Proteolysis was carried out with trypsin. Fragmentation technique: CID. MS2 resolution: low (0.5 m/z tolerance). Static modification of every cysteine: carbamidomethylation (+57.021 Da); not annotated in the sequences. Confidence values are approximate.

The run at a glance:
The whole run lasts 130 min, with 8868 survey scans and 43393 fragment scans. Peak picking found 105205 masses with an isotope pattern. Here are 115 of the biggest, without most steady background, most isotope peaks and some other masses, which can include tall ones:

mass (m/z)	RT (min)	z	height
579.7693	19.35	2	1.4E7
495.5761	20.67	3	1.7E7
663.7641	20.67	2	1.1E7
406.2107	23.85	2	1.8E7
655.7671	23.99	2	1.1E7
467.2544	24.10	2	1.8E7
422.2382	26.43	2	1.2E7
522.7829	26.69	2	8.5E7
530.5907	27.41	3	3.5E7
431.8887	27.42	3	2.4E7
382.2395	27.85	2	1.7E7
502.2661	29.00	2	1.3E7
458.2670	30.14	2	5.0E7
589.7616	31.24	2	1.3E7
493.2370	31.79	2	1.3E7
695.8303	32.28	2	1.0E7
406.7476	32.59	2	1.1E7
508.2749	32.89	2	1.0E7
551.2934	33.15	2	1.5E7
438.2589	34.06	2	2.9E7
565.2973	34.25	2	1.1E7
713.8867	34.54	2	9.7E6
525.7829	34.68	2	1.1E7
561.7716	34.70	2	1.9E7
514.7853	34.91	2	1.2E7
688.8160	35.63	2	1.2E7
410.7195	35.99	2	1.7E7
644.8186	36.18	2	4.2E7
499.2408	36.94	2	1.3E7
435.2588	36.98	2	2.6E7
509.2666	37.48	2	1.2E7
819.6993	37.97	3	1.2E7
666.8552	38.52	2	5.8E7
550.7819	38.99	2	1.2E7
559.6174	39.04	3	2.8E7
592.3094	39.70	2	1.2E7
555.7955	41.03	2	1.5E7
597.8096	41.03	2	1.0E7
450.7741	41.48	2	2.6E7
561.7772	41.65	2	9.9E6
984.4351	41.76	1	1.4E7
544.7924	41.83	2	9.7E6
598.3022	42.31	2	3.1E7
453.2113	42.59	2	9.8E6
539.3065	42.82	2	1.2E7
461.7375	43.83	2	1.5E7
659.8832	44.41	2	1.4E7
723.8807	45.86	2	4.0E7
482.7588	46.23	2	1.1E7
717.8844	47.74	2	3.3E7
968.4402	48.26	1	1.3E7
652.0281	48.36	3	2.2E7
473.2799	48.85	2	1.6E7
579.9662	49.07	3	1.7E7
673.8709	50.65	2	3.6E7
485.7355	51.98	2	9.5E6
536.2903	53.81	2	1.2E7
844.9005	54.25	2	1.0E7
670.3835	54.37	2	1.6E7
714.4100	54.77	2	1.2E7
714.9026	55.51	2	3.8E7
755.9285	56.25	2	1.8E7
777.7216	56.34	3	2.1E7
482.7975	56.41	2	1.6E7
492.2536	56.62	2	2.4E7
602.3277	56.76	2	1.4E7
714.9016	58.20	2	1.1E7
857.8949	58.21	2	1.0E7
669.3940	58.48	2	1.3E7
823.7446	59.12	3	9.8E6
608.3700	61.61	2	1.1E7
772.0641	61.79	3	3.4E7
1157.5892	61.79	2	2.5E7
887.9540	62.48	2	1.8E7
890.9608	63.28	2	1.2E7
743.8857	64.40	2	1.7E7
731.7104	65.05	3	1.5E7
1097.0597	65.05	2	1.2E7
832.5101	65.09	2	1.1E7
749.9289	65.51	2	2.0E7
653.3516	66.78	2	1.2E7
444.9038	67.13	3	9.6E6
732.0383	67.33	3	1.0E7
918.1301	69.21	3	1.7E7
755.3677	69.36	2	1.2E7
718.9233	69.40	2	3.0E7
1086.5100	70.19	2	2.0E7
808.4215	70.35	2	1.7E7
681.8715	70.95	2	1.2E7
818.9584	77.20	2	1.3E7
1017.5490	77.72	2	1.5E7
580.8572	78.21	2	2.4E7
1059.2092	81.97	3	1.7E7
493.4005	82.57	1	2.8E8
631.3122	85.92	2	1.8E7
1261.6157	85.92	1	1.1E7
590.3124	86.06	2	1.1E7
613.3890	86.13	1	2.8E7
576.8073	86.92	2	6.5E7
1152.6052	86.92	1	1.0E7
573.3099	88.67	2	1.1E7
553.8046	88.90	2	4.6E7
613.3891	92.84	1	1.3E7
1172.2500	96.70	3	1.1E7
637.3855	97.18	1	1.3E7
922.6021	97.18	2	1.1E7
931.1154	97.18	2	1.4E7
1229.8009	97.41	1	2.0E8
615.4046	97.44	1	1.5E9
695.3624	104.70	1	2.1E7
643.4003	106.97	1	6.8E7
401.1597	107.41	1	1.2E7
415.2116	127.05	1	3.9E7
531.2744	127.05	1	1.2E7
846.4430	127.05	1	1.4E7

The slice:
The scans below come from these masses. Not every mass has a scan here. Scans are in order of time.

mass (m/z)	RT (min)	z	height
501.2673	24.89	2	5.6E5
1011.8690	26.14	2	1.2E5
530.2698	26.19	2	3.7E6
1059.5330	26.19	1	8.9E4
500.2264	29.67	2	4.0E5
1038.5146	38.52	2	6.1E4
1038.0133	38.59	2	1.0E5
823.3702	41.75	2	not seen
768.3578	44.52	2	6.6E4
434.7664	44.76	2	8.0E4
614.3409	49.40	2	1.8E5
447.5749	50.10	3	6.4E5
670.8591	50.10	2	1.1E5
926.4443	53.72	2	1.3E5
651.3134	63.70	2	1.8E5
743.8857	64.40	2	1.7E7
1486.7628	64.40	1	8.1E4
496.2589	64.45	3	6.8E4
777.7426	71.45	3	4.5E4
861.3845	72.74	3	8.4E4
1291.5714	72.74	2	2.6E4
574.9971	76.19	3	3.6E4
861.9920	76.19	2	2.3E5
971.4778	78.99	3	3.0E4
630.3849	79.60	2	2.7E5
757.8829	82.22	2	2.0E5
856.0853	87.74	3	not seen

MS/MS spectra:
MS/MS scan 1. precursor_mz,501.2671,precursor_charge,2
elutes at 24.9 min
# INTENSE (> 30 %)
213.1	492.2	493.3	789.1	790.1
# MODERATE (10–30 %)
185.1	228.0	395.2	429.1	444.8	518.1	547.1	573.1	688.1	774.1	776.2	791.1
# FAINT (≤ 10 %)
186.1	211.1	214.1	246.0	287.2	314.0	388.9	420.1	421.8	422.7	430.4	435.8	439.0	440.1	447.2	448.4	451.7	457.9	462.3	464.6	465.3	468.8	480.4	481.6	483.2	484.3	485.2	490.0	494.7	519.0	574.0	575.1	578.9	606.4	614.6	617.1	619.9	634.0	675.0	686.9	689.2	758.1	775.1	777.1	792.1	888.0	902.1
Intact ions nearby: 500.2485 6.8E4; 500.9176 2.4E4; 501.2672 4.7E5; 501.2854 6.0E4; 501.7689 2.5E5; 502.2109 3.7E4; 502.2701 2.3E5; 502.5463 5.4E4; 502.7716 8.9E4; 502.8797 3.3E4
First choice: VITDPTEAR
Est. probability: 95%
Ions assigned: a2 (185.1) | b2 (213.1) | y2-H2O (228.0) | y2 (246.0) | b3 (314.0) | y7++ (395.2) | b4 (429.1) | precursor-H2O++ (492.2) | y5 (573.1) | y5 isotope (574.0) | y6 (688.1) | y6 isotope (689.2) | y7 (789.1) | y7 isotope (790.1)

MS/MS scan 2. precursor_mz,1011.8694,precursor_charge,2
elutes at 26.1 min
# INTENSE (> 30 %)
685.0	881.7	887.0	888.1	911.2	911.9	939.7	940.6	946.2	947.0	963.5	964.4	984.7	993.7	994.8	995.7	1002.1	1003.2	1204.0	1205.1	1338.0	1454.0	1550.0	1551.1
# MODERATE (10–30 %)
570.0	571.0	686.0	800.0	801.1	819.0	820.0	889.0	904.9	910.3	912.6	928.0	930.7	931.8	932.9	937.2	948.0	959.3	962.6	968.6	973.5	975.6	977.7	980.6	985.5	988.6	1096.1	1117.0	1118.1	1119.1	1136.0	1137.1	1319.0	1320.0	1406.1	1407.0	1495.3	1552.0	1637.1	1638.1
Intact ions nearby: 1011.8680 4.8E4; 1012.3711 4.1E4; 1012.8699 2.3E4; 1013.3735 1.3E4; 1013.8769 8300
First choice: SGGPSSSGSDSDDSDDGHDEL
Est. probability: 85%
Competing matches: none of these (prob. 15%)
Ions assigned: y5 (570.0) | y6 (685.0) | y7 (800.0) | b10 (819.0) | b19++ (881.7) | y8 (887.0) | y18++ (911.2) | y19++ (939.7) | b20++ (946.2) | y9 (1002.1) | y10 (1117.0) | b13 (1136.0) | b13 isotope (1137.1) | y11 (1204.0) | y11 isotope (1205.1) | y12 (1319.0) | y12 isotope (1320.0) | b15 (1338.0) | y13 (1406.1) | y16 (1637.1) | y16 isotope (1638.1)

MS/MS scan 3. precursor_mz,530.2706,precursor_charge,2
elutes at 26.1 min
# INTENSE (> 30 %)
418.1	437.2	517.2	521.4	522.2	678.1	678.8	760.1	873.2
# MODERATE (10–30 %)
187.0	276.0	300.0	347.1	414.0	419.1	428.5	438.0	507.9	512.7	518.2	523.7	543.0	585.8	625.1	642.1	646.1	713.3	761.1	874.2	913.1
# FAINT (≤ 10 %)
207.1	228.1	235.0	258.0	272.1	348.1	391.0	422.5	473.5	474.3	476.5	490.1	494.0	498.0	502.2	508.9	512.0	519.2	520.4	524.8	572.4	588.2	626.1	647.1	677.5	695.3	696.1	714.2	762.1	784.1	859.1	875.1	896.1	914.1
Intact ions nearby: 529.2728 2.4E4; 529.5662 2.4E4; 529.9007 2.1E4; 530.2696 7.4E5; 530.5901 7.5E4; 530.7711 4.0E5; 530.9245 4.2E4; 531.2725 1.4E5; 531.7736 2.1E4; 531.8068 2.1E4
First choice: GELNEVAAEK
Est. probability: 99%
Ions assigned: b2 (187.0) | y2-H2O (258.0) | a3 (272.1) | y2 (276.0) | b3 (300.0) | y3 (347.1) | b4 (414.0) | y4 (418.1) | y4 isotope (419.1) | y8++ (437.2) | y5 (517.2) | y5 isotope (518.2) | precursor-H2O++ (521.4) | b5 (543.0) | b6-NH3 (625.1) | b6 (642.1) | y6 (646.1) | y6 isotope (647.1) | b7-H2O (695.3) | b7-NH3 (696.1) | b7 (713.3) | b7 isotope (714.2) | y7 (760.1) | y7 isotope (761.1) | b8 (784.1) | y8 (873.2) | y8 isotope (874.2) | b9-NH3 (896.1) | b9 (913.1) | b9 isotope (914.1)

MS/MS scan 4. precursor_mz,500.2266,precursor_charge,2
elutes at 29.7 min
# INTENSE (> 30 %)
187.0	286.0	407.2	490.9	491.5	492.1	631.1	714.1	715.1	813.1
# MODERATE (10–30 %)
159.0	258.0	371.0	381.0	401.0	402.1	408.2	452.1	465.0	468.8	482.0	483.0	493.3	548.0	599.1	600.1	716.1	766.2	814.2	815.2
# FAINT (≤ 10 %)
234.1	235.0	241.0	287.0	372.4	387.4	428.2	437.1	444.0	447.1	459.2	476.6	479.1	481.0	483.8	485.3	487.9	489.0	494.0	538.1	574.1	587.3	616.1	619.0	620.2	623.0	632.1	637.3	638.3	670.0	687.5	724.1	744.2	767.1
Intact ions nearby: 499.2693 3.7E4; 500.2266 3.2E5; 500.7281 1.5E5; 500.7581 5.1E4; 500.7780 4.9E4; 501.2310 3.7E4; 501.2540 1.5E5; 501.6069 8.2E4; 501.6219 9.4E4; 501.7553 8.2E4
First choice: DAVDFAM(ox)SK
Est. probability: 99%
Ions assigned: a2 (159.0) | b2 (187.0) | y2 (234.1) | a3 (258.0) | b3 (286.0) | y3 (381.0) | b4 (401.0) | y7++ (407.2) | y4 (452.1) | precursor-H2O++ (490.9) | precursor-NH3++ (492.1) | b5 (548.0) | y5 (599.1) | b6 (619.0) | y6 (714.1) | y6 isotope (715.1) | b7 (766.2) | b7 isotope (767.1) | y7 (813.1) | y7 isotope (814.2)

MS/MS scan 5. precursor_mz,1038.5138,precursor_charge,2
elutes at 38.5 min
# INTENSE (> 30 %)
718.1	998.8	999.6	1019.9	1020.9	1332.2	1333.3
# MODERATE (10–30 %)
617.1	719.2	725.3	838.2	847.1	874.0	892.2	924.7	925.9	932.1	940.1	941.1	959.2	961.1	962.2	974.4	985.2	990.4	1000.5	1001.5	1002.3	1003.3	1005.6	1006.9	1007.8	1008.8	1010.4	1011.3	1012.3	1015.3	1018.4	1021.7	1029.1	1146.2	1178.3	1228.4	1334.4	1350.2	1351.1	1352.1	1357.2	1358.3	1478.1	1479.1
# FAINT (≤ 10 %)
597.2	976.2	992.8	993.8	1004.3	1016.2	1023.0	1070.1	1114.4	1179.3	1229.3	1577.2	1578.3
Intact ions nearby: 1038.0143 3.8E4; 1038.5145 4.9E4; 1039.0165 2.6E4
First choice: ILTAVVQGM(ox)NANETNNDVR picked at isotope +1
Est. probability: 99%
Ions assigned: b6 (597.2) | y5 (617.1) | y6 (718.1) | y6 isotope (719.2) | b7 (725.3) | y7 (847.1) | y17++ (924.7) | y8 (961.1) | b11 (1114.4) | y10 (1146.2) | b12 (1228.4) | b12 isotope (1229.3) | y12-NH3 (1333.3) | y12-NH3 isotope (1334.4) | y12 (1350.2) | y12 isotope (1351.1) | b13 (1357.2) | b13 isotope (1358.3)

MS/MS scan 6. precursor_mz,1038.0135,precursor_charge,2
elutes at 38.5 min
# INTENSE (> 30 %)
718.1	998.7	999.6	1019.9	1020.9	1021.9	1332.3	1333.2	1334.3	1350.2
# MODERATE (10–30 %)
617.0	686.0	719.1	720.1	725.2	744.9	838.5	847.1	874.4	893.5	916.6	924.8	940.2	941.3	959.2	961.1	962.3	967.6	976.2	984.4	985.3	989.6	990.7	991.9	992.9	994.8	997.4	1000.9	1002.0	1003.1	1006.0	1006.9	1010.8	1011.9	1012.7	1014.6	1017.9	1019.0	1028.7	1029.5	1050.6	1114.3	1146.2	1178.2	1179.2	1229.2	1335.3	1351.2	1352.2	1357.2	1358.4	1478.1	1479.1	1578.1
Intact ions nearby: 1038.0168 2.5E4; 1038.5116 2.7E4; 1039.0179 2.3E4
First choice: ILTAVVQGM(ox)NANETNNDVR
Est. probability: 99%
Ions assigned: y5 (617.0) | y6 (718.1) | y6 isotope (719.1) | b7 (725.2) | y7 (847.1) | y16++ (874.4) | y17++ (924.8) | y8 (961.1) | precursor-H2O++ (1028.7) | b11 (1114.3) | y10 (1146.2) | y12 (1350.2) | y12 isotope (1351.2)

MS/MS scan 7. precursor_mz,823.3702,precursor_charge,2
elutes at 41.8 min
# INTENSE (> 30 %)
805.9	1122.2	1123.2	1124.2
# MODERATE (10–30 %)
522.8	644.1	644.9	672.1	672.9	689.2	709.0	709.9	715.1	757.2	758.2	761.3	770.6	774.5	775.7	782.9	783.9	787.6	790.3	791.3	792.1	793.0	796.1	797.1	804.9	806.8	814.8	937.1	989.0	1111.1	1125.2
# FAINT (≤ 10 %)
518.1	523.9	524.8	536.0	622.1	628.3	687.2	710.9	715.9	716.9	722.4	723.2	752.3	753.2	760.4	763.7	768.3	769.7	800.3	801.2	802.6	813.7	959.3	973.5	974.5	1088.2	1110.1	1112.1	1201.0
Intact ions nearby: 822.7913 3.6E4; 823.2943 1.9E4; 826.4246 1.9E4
First choice: DTGYVGCALSSNM(ox)VR
Est. probability: 98%
Ions assigned: b5 (536.0)

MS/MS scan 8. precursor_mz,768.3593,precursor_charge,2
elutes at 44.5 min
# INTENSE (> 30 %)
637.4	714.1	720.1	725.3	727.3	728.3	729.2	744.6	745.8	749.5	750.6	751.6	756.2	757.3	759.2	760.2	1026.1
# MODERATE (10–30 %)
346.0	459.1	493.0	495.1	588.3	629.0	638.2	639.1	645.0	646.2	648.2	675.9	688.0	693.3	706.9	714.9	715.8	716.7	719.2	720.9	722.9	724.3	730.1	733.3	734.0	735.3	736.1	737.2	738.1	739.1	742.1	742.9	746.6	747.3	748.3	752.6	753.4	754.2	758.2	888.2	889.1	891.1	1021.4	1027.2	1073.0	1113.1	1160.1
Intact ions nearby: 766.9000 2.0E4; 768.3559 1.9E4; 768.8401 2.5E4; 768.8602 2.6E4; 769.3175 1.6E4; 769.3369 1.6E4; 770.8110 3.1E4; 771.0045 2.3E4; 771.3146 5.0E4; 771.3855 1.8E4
First choice: DFISNANEGELGNR
Est. probability: 99%
Ions assigned: y3 (346.0) | y4 (459.1) | y5 (588.3) | y12++ (637.4) | b6 (648.2) | precursor-H2O++ (759.2) | precursor-NH3++ (760.2)

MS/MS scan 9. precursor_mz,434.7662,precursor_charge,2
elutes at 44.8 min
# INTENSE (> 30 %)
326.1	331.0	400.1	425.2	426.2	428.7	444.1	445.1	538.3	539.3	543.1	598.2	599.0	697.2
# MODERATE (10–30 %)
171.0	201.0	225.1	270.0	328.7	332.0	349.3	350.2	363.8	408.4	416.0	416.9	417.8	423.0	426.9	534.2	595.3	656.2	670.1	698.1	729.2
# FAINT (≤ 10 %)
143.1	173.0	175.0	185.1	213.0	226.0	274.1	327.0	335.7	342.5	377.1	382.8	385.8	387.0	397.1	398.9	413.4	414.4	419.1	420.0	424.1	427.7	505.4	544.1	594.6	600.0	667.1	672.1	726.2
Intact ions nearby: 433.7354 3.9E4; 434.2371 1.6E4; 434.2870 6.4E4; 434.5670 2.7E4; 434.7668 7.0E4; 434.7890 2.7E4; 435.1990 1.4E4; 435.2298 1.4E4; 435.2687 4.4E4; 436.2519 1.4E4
First choice: DPLVLGVR
Est. probability: 99%
Ions assigned: y1 (175.0) | b2 (213.0) | y2 (274.1) | b3 (326.1) | y6++ (328.7) | y3 (331.0) | y7++ (377.1) | y4 (444.1) | y4 isotope (445.1) | b5 (538.3) | b5 isotope (539.3) | y5 (543.1) | y5 isotope (544.1) | b6 (595.3) | y6 (656.2)

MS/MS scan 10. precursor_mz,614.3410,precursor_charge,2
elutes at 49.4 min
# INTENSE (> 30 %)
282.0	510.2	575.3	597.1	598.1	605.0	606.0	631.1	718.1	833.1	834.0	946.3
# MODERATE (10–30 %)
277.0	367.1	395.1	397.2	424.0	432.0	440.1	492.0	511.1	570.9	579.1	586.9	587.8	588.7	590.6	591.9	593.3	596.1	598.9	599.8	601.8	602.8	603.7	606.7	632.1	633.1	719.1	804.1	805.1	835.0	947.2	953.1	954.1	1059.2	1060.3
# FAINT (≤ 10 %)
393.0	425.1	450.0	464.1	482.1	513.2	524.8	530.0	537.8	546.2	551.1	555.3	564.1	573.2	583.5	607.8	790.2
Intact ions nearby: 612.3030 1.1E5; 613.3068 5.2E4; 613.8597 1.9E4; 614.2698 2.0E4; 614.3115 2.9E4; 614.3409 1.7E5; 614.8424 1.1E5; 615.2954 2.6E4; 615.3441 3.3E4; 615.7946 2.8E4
First choice: PALIDSPPYVR
Est. probability: 99%
Ions assigned: b3 (282.0) | a4 (367.1) | b4 (395.1) | b5-H2O (492.0) | b5 (510.2) | b5 isotope (511.1) | b6-H2O (579.1) | b6 (597.1) | precursor-H2O++ (605.0) | y5 (631.1) | y5 isotope (632.1) | y6 (718.1) | y6 isotope (719.1) | y7 (833.1) | y7 isotope (834.0) | y8 (946.3) | y8 isotope (947.2) | y9 (1059.2) | y9 isotope (1060.3)

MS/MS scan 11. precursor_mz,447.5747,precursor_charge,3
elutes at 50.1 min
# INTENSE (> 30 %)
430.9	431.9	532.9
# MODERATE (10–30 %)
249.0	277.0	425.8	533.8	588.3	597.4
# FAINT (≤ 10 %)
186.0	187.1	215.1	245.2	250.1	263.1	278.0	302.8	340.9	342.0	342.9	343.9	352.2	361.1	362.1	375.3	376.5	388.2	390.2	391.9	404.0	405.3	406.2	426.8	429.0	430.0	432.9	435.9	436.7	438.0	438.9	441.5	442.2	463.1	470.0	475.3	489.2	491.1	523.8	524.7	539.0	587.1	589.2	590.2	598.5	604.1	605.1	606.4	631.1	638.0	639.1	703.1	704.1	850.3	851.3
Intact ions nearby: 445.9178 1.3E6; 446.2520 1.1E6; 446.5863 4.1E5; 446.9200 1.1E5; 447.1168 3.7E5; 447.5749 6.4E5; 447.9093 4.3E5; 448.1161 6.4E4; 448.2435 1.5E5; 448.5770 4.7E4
First choice: FEDVFVDTLKK
Est. probability: 99%
Ions assigned: a2 (249.0) | b2 (277.0) | y5++ (302.8) | y6++ (352.2) | b3 (391.9) | y7++ (425.8) | y8++ (475.3) | y4 (489.2) | b4 (491.1) | y9++ (532.9) | y10-H2O++ (588.3) | y10++ (597.4) | y5 (604.1) | y5 isotope (605.1) | b5 (638.0) | b5 isotope (639.1) | y6 (703.1) | y7 (850.3) | y7 isotope (851.3)

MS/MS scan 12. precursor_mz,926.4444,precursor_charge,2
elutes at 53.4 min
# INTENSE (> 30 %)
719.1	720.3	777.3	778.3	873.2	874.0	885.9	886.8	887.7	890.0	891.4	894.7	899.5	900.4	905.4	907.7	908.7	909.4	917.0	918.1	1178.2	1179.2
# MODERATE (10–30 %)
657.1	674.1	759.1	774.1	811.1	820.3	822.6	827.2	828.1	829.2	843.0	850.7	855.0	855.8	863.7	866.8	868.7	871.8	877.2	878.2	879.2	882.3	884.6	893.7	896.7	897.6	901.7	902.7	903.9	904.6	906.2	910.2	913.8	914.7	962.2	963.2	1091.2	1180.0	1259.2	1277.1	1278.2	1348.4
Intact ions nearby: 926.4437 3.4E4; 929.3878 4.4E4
First choice: M(ox)ENLAVSEGGEPSFAGLK
Est. probability: 90%
Ions assigned: b6-NH3 (657.1) | b6 (674.1) | y7 (719.1) | b8-NH3 (873.2) | b8 (890.0) | y9 (905.4) | precursor-H2O++ (917.0) | y10 (962.2) | y10 isotope (963.2) | y11 (1091.2) | y12 (1178.2) | y12 isotope (1179.2) | y14 (1348.4)

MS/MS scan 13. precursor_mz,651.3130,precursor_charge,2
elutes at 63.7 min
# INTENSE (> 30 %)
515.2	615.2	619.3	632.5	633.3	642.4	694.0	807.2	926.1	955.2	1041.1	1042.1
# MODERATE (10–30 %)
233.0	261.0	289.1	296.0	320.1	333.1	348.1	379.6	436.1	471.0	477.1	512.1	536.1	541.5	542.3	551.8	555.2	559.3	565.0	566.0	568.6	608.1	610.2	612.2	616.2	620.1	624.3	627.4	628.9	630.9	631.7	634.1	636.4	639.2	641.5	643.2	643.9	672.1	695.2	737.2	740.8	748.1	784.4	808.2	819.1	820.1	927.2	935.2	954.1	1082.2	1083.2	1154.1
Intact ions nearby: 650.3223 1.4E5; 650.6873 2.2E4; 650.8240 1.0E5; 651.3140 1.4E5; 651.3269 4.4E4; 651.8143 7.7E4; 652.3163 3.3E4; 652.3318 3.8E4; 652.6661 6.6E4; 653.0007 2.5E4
First choice: M(ox)ISFLEEFNR
Est. probability: 99%
Ions assigned: a2 (233.0) | b2 (261.0) | y2 (289.1) | a3 (320.1) | b3 (348.1) | y3 (436.1) | b4-H2O (477.1) | y4 (565.0) | b5 (608.1) | precursor-H2O++ (642.4) | y5 (694.0) | y5 isotope (695.2) | b6 (737.2) | y6 (807.2) | y6 isotope (808.2) | y7 (954.1) | y8 (1041.1) | y8 isotope (1042.1)

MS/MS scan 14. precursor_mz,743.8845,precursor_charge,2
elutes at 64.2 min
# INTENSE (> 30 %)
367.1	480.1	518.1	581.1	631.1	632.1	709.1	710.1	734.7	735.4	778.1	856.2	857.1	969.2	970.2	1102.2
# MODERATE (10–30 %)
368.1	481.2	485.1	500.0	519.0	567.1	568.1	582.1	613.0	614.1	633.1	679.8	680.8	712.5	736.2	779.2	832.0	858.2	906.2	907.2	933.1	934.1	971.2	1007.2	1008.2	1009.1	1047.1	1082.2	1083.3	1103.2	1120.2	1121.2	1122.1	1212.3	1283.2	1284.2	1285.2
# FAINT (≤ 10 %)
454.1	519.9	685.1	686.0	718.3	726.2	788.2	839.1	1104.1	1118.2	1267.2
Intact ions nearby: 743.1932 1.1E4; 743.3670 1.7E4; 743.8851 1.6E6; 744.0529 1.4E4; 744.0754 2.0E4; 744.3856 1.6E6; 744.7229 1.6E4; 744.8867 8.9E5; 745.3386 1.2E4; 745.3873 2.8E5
First choice: AGM(ox)ELLFQTIYGK
Est. probability: 99%
Ions assigned: y3 (367.1) | y3 isotope (368.1) | y4 (480.1) | y4 isotope (481.2) | y8++ (485.1) | b5-H2O (500.0) | b5 (518.1) | b5 isotope (519.0) | y5 (581.1) | b6-H2O (613.0) | b6 (631.1) | b6 isotope (632.1) | y11++ (679.8) | y6 (709.1) | precursor-H2O++ (734.7) | b7 (778.1) | y7-NH3 (839.1) | y7 (856.2) | b8 (906.2) | b8 isotope (907.2) | y8 (969.2) | b9 (1007.2) | b9 isotope (1008.2) | y9 (1082.2) | y9 isotope (1083.3) | b10-H2O (1102.2) | b10-H2O isotope (1103.2) | b10 (1120.2) | b10 isotope (1121.2) | b11 (1283.2) | b11 isotope (1284.2)

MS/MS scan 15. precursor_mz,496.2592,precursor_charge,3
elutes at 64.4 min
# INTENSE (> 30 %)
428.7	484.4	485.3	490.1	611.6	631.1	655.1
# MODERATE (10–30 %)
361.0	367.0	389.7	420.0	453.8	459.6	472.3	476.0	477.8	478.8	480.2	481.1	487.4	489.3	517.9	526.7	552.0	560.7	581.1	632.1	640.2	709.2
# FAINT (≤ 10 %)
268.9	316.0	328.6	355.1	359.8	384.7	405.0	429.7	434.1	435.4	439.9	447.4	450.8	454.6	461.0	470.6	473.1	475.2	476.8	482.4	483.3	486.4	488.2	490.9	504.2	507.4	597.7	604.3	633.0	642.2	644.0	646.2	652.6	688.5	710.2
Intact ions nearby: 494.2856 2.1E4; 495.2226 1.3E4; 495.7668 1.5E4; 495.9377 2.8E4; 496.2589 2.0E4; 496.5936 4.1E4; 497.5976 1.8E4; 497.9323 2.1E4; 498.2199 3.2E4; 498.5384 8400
The same neutral mass as scan 14, in a different charge state and at about the same time. Recurring here: that scan's b6, y3, y4, y5 and y6.
First choice: AGM(ox)ELLFQTIYGK
Est. probability: 99%
Ions assigned: y6++ (355.1) | y3 (367.0) | b7++ (389.7) | b4 (405.0) | y7++ (428.7) | b8++ (453.8) | y4 (480.2) | b10++ (560.7) | y5 (581.1) | b6 (631.1) | y6 (709.2)

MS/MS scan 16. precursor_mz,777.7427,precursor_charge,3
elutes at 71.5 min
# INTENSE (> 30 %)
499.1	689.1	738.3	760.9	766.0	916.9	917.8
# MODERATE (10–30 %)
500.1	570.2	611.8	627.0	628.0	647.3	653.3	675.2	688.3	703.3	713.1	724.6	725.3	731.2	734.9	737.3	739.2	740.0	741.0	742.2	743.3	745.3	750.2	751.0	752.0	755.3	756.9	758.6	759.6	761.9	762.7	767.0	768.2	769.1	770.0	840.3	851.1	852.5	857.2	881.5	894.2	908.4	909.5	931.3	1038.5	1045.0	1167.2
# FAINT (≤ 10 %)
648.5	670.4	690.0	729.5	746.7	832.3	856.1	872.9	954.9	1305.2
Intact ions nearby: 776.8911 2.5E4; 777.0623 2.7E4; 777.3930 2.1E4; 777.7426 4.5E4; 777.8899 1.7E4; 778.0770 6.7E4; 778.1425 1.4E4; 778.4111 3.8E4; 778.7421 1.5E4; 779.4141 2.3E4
First choice: FDYILNQQALVAVDNGAPINR
Est. probability: 90%
Ions assigned: y4 (499.1) | y4 isotope (500.1) | y5 (570.2) | b11++ (653.3) | b12++ (689.1) | b13++ (738.3) | b16++ (881.5) | b17++ (916.9)

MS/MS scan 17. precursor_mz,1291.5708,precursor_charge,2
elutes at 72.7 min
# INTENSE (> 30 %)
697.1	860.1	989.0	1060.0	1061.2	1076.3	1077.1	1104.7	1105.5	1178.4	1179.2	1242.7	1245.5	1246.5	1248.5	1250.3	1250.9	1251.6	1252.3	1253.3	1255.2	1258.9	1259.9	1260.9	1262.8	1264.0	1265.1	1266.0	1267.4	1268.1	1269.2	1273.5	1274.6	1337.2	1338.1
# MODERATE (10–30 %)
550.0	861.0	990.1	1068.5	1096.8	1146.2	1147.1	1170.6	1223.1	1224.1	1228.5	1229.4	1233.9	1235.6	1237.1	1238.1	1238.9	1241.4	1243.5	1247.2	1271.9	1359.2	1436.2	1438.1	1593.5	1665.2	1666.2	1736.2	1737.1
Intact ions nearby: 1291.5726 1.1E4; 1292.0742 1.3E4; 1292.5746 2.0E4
First choice: ILFGPSCAANDVNYAEYFNECK
Est. probability: 99%
Ions assigned: y4 (550.0) | y5 (697.1) | y6 (860.1) | y6 isotope (861.0) | y7 (989.0) | y7 isotope (990.1) | y8 (1060.0) | y18++ (1076.3) | y19++ (1104.7) | b11 (1146.2) | y20++ (1178.4) | y9 (1223.1) | y9 isotope (1224.1) | b12 (1245.5) | b12 isotope (1246.5) | y10 (1337.2) | y10 isotope (1338.1) | b13 (1359.2) | y11 (1436.2) | b15 (1593.5) | y13 (1665.2) | y13 isotope (1666.2)

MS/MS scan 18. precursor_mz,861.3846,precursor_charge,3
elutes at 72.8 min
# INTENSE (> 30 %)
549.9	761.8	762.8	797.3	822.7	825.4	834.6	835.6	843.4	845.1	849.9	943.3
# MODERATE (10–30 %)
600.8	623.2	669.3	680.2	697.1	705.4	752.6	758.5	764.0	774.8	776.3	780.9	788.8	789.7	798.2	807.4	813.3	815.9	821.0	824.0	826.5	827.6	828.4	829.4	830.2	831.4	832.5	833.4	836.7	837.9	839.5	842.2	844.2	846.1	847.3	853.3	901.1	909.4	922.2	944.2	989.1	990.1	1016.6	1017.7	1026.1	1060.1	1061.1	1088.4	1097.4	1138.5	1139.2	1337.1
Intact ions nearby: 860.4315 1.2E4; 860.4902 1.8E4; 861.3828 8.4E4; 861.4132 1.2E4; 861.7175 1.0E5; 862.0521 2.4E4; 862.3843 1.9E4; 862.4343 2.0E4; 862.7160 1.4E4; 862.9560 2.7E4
The same neutral mass as scan 17, in a different charge state and at about the same time. The peaks in common include scan 17's y4, y5, y7, y8 and y10.
First choice: ILFGPSCAANDVNYAEYFNECK
Est. probability: 90%
Ions assigned: y4 (549.9) | b12++ (623.2) | y10++ (669.3) | b13++ (680.2) | y5 (697.1) | b14++ (761.8) | y12++ (776.3) | b15++ (797.3) | b17++ (943.3) | y7 (989.1) | y7 isotope (990.1) | y8 (1060.1) | b20++ (1138.5) | y10 (1337.1)

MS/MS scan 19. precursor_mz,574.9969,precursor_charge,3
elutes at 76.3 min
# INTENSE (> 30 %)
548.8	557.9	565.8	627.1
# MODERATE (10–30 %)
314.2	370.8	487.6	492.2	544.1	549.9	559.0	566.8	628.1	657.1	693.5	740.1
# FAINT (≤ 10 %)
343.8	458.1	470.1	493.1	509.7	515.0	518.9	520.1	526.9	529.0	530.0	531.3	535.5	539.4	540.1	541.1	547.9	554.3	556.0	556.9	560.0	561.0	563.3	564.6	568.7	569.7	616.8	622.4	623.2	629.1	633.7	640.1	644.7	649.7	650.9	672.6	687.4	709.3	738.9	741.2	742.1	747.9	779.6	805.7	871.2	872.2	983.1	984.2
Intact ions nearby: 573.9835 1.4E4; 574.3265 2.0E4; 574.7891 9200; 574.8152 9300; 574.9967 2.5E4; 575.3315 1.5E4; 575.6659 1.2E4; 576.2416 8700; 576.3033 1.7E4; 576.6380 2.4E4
First choice: QTLDLGNAGLIPLEIR
Est. probability: 90%
Ions assigned: y5++ (314.2) | y6++ (370.8) | b4 (458.1) | b10++ (492.2) | b11++ (548.8) | y5 (627.1) | y6 (740.1) | y6 isotope (741.2) | b7 (742.1)

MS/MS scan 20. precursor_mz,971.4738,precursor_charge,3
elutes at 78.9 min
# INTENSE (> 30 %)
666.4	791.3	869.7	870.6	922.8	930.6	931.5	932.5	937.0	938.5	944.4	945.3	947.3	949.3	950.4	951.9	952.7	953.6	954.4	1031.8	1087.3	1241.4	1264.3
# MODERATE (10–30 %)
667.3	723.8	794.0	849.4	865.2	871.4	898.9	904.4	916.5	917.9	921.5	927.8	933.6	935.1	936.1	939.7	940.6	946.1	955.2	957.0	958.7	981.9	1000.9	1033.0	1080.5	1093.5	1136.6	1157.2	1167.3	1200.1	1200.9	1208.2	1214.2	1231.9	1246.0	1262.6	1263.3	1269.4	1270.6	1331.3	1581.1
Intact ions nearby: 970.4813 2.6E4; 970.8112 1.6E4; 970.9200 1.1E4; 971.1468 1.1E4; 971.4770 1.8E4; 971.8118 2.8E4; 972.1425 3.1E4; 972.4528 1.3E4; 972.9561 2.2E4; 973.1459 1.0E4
First choice: YSEATDVADKELSGDPADVYQLIGDLK
Est. probability: 90%
Ions assigned: y12++ (666.4) | y13++ (723.8) | b15++ (791.3) | y8 (949.3) | b10 (1080.5) | y23++ (1231.9) | b23++ (1241.4)

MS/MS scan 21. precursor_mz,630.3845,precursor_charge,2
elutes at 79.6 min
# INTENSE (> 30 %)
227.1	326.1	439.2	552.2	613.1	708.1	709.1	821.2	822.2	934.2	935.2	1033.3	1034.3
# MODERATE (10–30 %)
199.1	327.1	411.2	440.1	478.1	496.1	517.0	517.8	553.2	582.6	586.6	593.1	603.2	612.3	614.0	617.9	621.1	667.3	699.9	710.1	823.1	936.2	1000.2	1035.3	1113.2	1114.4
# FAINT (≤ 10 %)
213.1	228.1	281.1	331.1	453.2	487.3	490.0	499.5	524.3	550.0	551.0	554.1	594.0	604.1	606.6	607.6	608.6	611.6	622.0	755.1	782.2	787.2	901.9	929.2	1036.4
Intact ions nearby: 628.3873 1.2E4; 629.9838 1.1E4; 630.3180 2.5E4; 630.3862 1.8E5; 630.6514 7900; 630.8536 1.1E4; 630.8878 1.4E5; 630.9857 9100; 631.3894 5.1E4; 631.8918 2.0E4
First choice: ILVLLDDFAIK
Est. probability: 99%
Ions assigned: a2 (199.1) | b2 (227.1) | b3 (326.1) | y3 (331.1) | a4 or y7++ (411.2) | b4 (439.2) | b4 isotope (440.1) | y4 (478.1) | y9++ (517.0) | b5 (552.2) | b5 isotope (553.2) | y5 (593.1) | y5 isotope (594.0) | precursor-H2O++ (621.1) | b6 (667.3) | y6 (708.1) | y6 isotope (709.1) | b7 (782.2) | y7 (821.2) | y7 isotope (822.2) | b8 (929.2) | y8 (934.2) | y8 isotope (935.2) | b9 (1000.2) | y9 (1033.3) | y9 isotope (1034.3) | b10 (1113.2)

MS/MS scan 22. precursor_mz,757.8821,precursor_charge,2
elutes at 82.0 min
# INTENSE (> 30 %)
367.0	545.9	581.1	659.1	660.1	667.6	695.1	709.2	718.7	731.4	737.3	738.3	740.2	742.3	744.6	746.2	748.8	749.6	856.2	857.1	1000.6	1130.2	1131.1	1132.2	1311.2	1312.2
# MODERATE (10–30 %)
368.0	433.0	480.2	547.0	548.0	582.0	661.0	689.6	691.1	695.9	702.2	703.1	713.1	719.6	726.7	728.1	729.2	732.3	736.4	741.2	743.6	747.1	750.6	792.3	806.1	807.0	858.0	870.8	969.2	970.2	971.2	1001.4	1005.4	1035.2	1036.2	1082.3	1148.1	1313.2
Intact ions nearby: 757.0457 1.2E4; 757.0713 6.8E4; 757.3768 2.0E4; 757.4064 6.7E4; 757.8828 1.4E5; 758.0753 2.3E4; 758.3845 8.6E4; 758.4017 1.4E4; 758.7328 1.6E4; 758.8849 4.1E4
Against scan 15, this peptide measures about 27.99 Da heavier. Recurring here: scan 15's y3, y4, y5 and y6. Moved by the same mass: scan 15's b4 to 433.0, b6 to 659.1.
First choice: (fo)-AGM(ox)ELLFQTIYGK
Est. probability: 85%
Competing matches: none of these (prob. 15%)
Ions assigned: y3 (367.0) | y3 isotope (368.0) | b4 (433.0) | y4 (480.2) | b5 (545.9) | b5 isotope (547.0) | y5 (581.1) | b6 (659.1) | y6-H2O (691.1) | y6 (709.2) | precursor-H2O++ (748.8) | b7 (806.1) | y7 (856.2) | y8 (969.2) | b9 (1035.2) | b9 isotope (1036.2) | y9 (1082.3) | b11 (1311.2) | b11 isotope (1312.2)

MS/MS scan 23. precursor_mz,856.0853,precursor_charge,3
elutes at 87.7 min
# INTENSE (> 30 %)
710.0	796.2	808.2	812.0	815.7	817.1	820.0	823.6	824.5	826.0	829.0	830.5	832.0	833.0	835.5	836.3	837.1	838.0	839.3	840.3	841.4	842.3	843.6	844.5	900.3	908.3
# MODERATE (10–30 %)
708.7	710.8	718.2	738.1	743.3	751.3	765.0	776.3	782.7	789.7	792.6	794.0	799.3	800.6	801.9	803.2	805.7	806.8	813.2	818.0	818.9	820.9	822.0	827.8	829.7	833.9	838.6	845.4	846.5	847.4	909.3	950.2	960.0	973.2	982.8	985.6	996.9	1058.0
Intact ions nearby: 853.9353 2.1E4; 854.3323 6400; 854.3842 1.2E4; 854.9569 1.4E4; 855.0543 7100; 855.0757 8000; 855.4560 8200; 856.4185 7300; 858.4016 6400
First choice: no peptide assigned

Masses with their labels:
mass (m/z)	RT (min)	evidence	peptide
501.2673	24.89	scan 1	VITDPTEAR
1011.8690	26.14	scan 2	SGGPSSSGSDSDDSDDGHDEL
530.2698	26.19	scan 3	GELNEVAAEK
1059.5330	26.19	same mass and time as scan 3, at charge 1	GELNEVAAEK
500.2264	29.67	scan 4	DAVDFAM(ox)SK
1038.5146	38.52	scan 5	ILTAVVQGM(ox)NANETNNDVR picked at isotope +1
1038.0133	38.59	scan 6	ILTAVVQGM(ox)NANETNNDVR
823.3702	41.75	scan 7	DTGYVGCALSSNM(ox)VR
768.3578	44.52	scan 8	DFISNANEGELGNR
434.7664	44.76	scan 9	DPLVLGVR
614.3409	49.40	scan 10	PALIDSPPYVR
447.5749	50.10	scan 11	FEDVFVDTLKK
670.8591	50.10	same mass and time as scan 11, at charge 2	FEDVFVDTLKK
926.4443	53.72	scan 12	M(ox)ENLAVSEGGEPSFAGLK
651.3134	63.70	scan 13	M(ox)ISFLEEFNR
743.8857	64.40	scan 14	AGM(ox)ELLFQTIYGK
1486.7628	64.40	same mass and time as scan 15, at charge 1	AGM(ox)ELLFQTIYGK
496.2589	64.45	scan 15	AGM(ox)ELLFQTIYGK
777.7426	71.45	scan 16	FDYILNQQALVAVDNGAPINR
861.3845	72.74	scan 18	ILFGPSCAANDVNYAEYFNECK
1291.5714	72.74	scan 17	ILFGPSCAANDVNYAEYFNECK
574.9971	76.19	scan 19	QTLDLGNAGLIPLEIR
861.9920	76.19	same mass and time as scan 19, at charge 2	QTLDLGNAGLIPLEIR
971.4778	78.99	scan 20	YSEATDVADKELSGDPADVYQLIGDLK
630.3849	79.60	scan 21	ILVLLDDFAIK
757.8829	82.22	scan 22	(fo)-AGM(ox)ELLFQTIYGK
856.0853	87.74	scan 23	unknown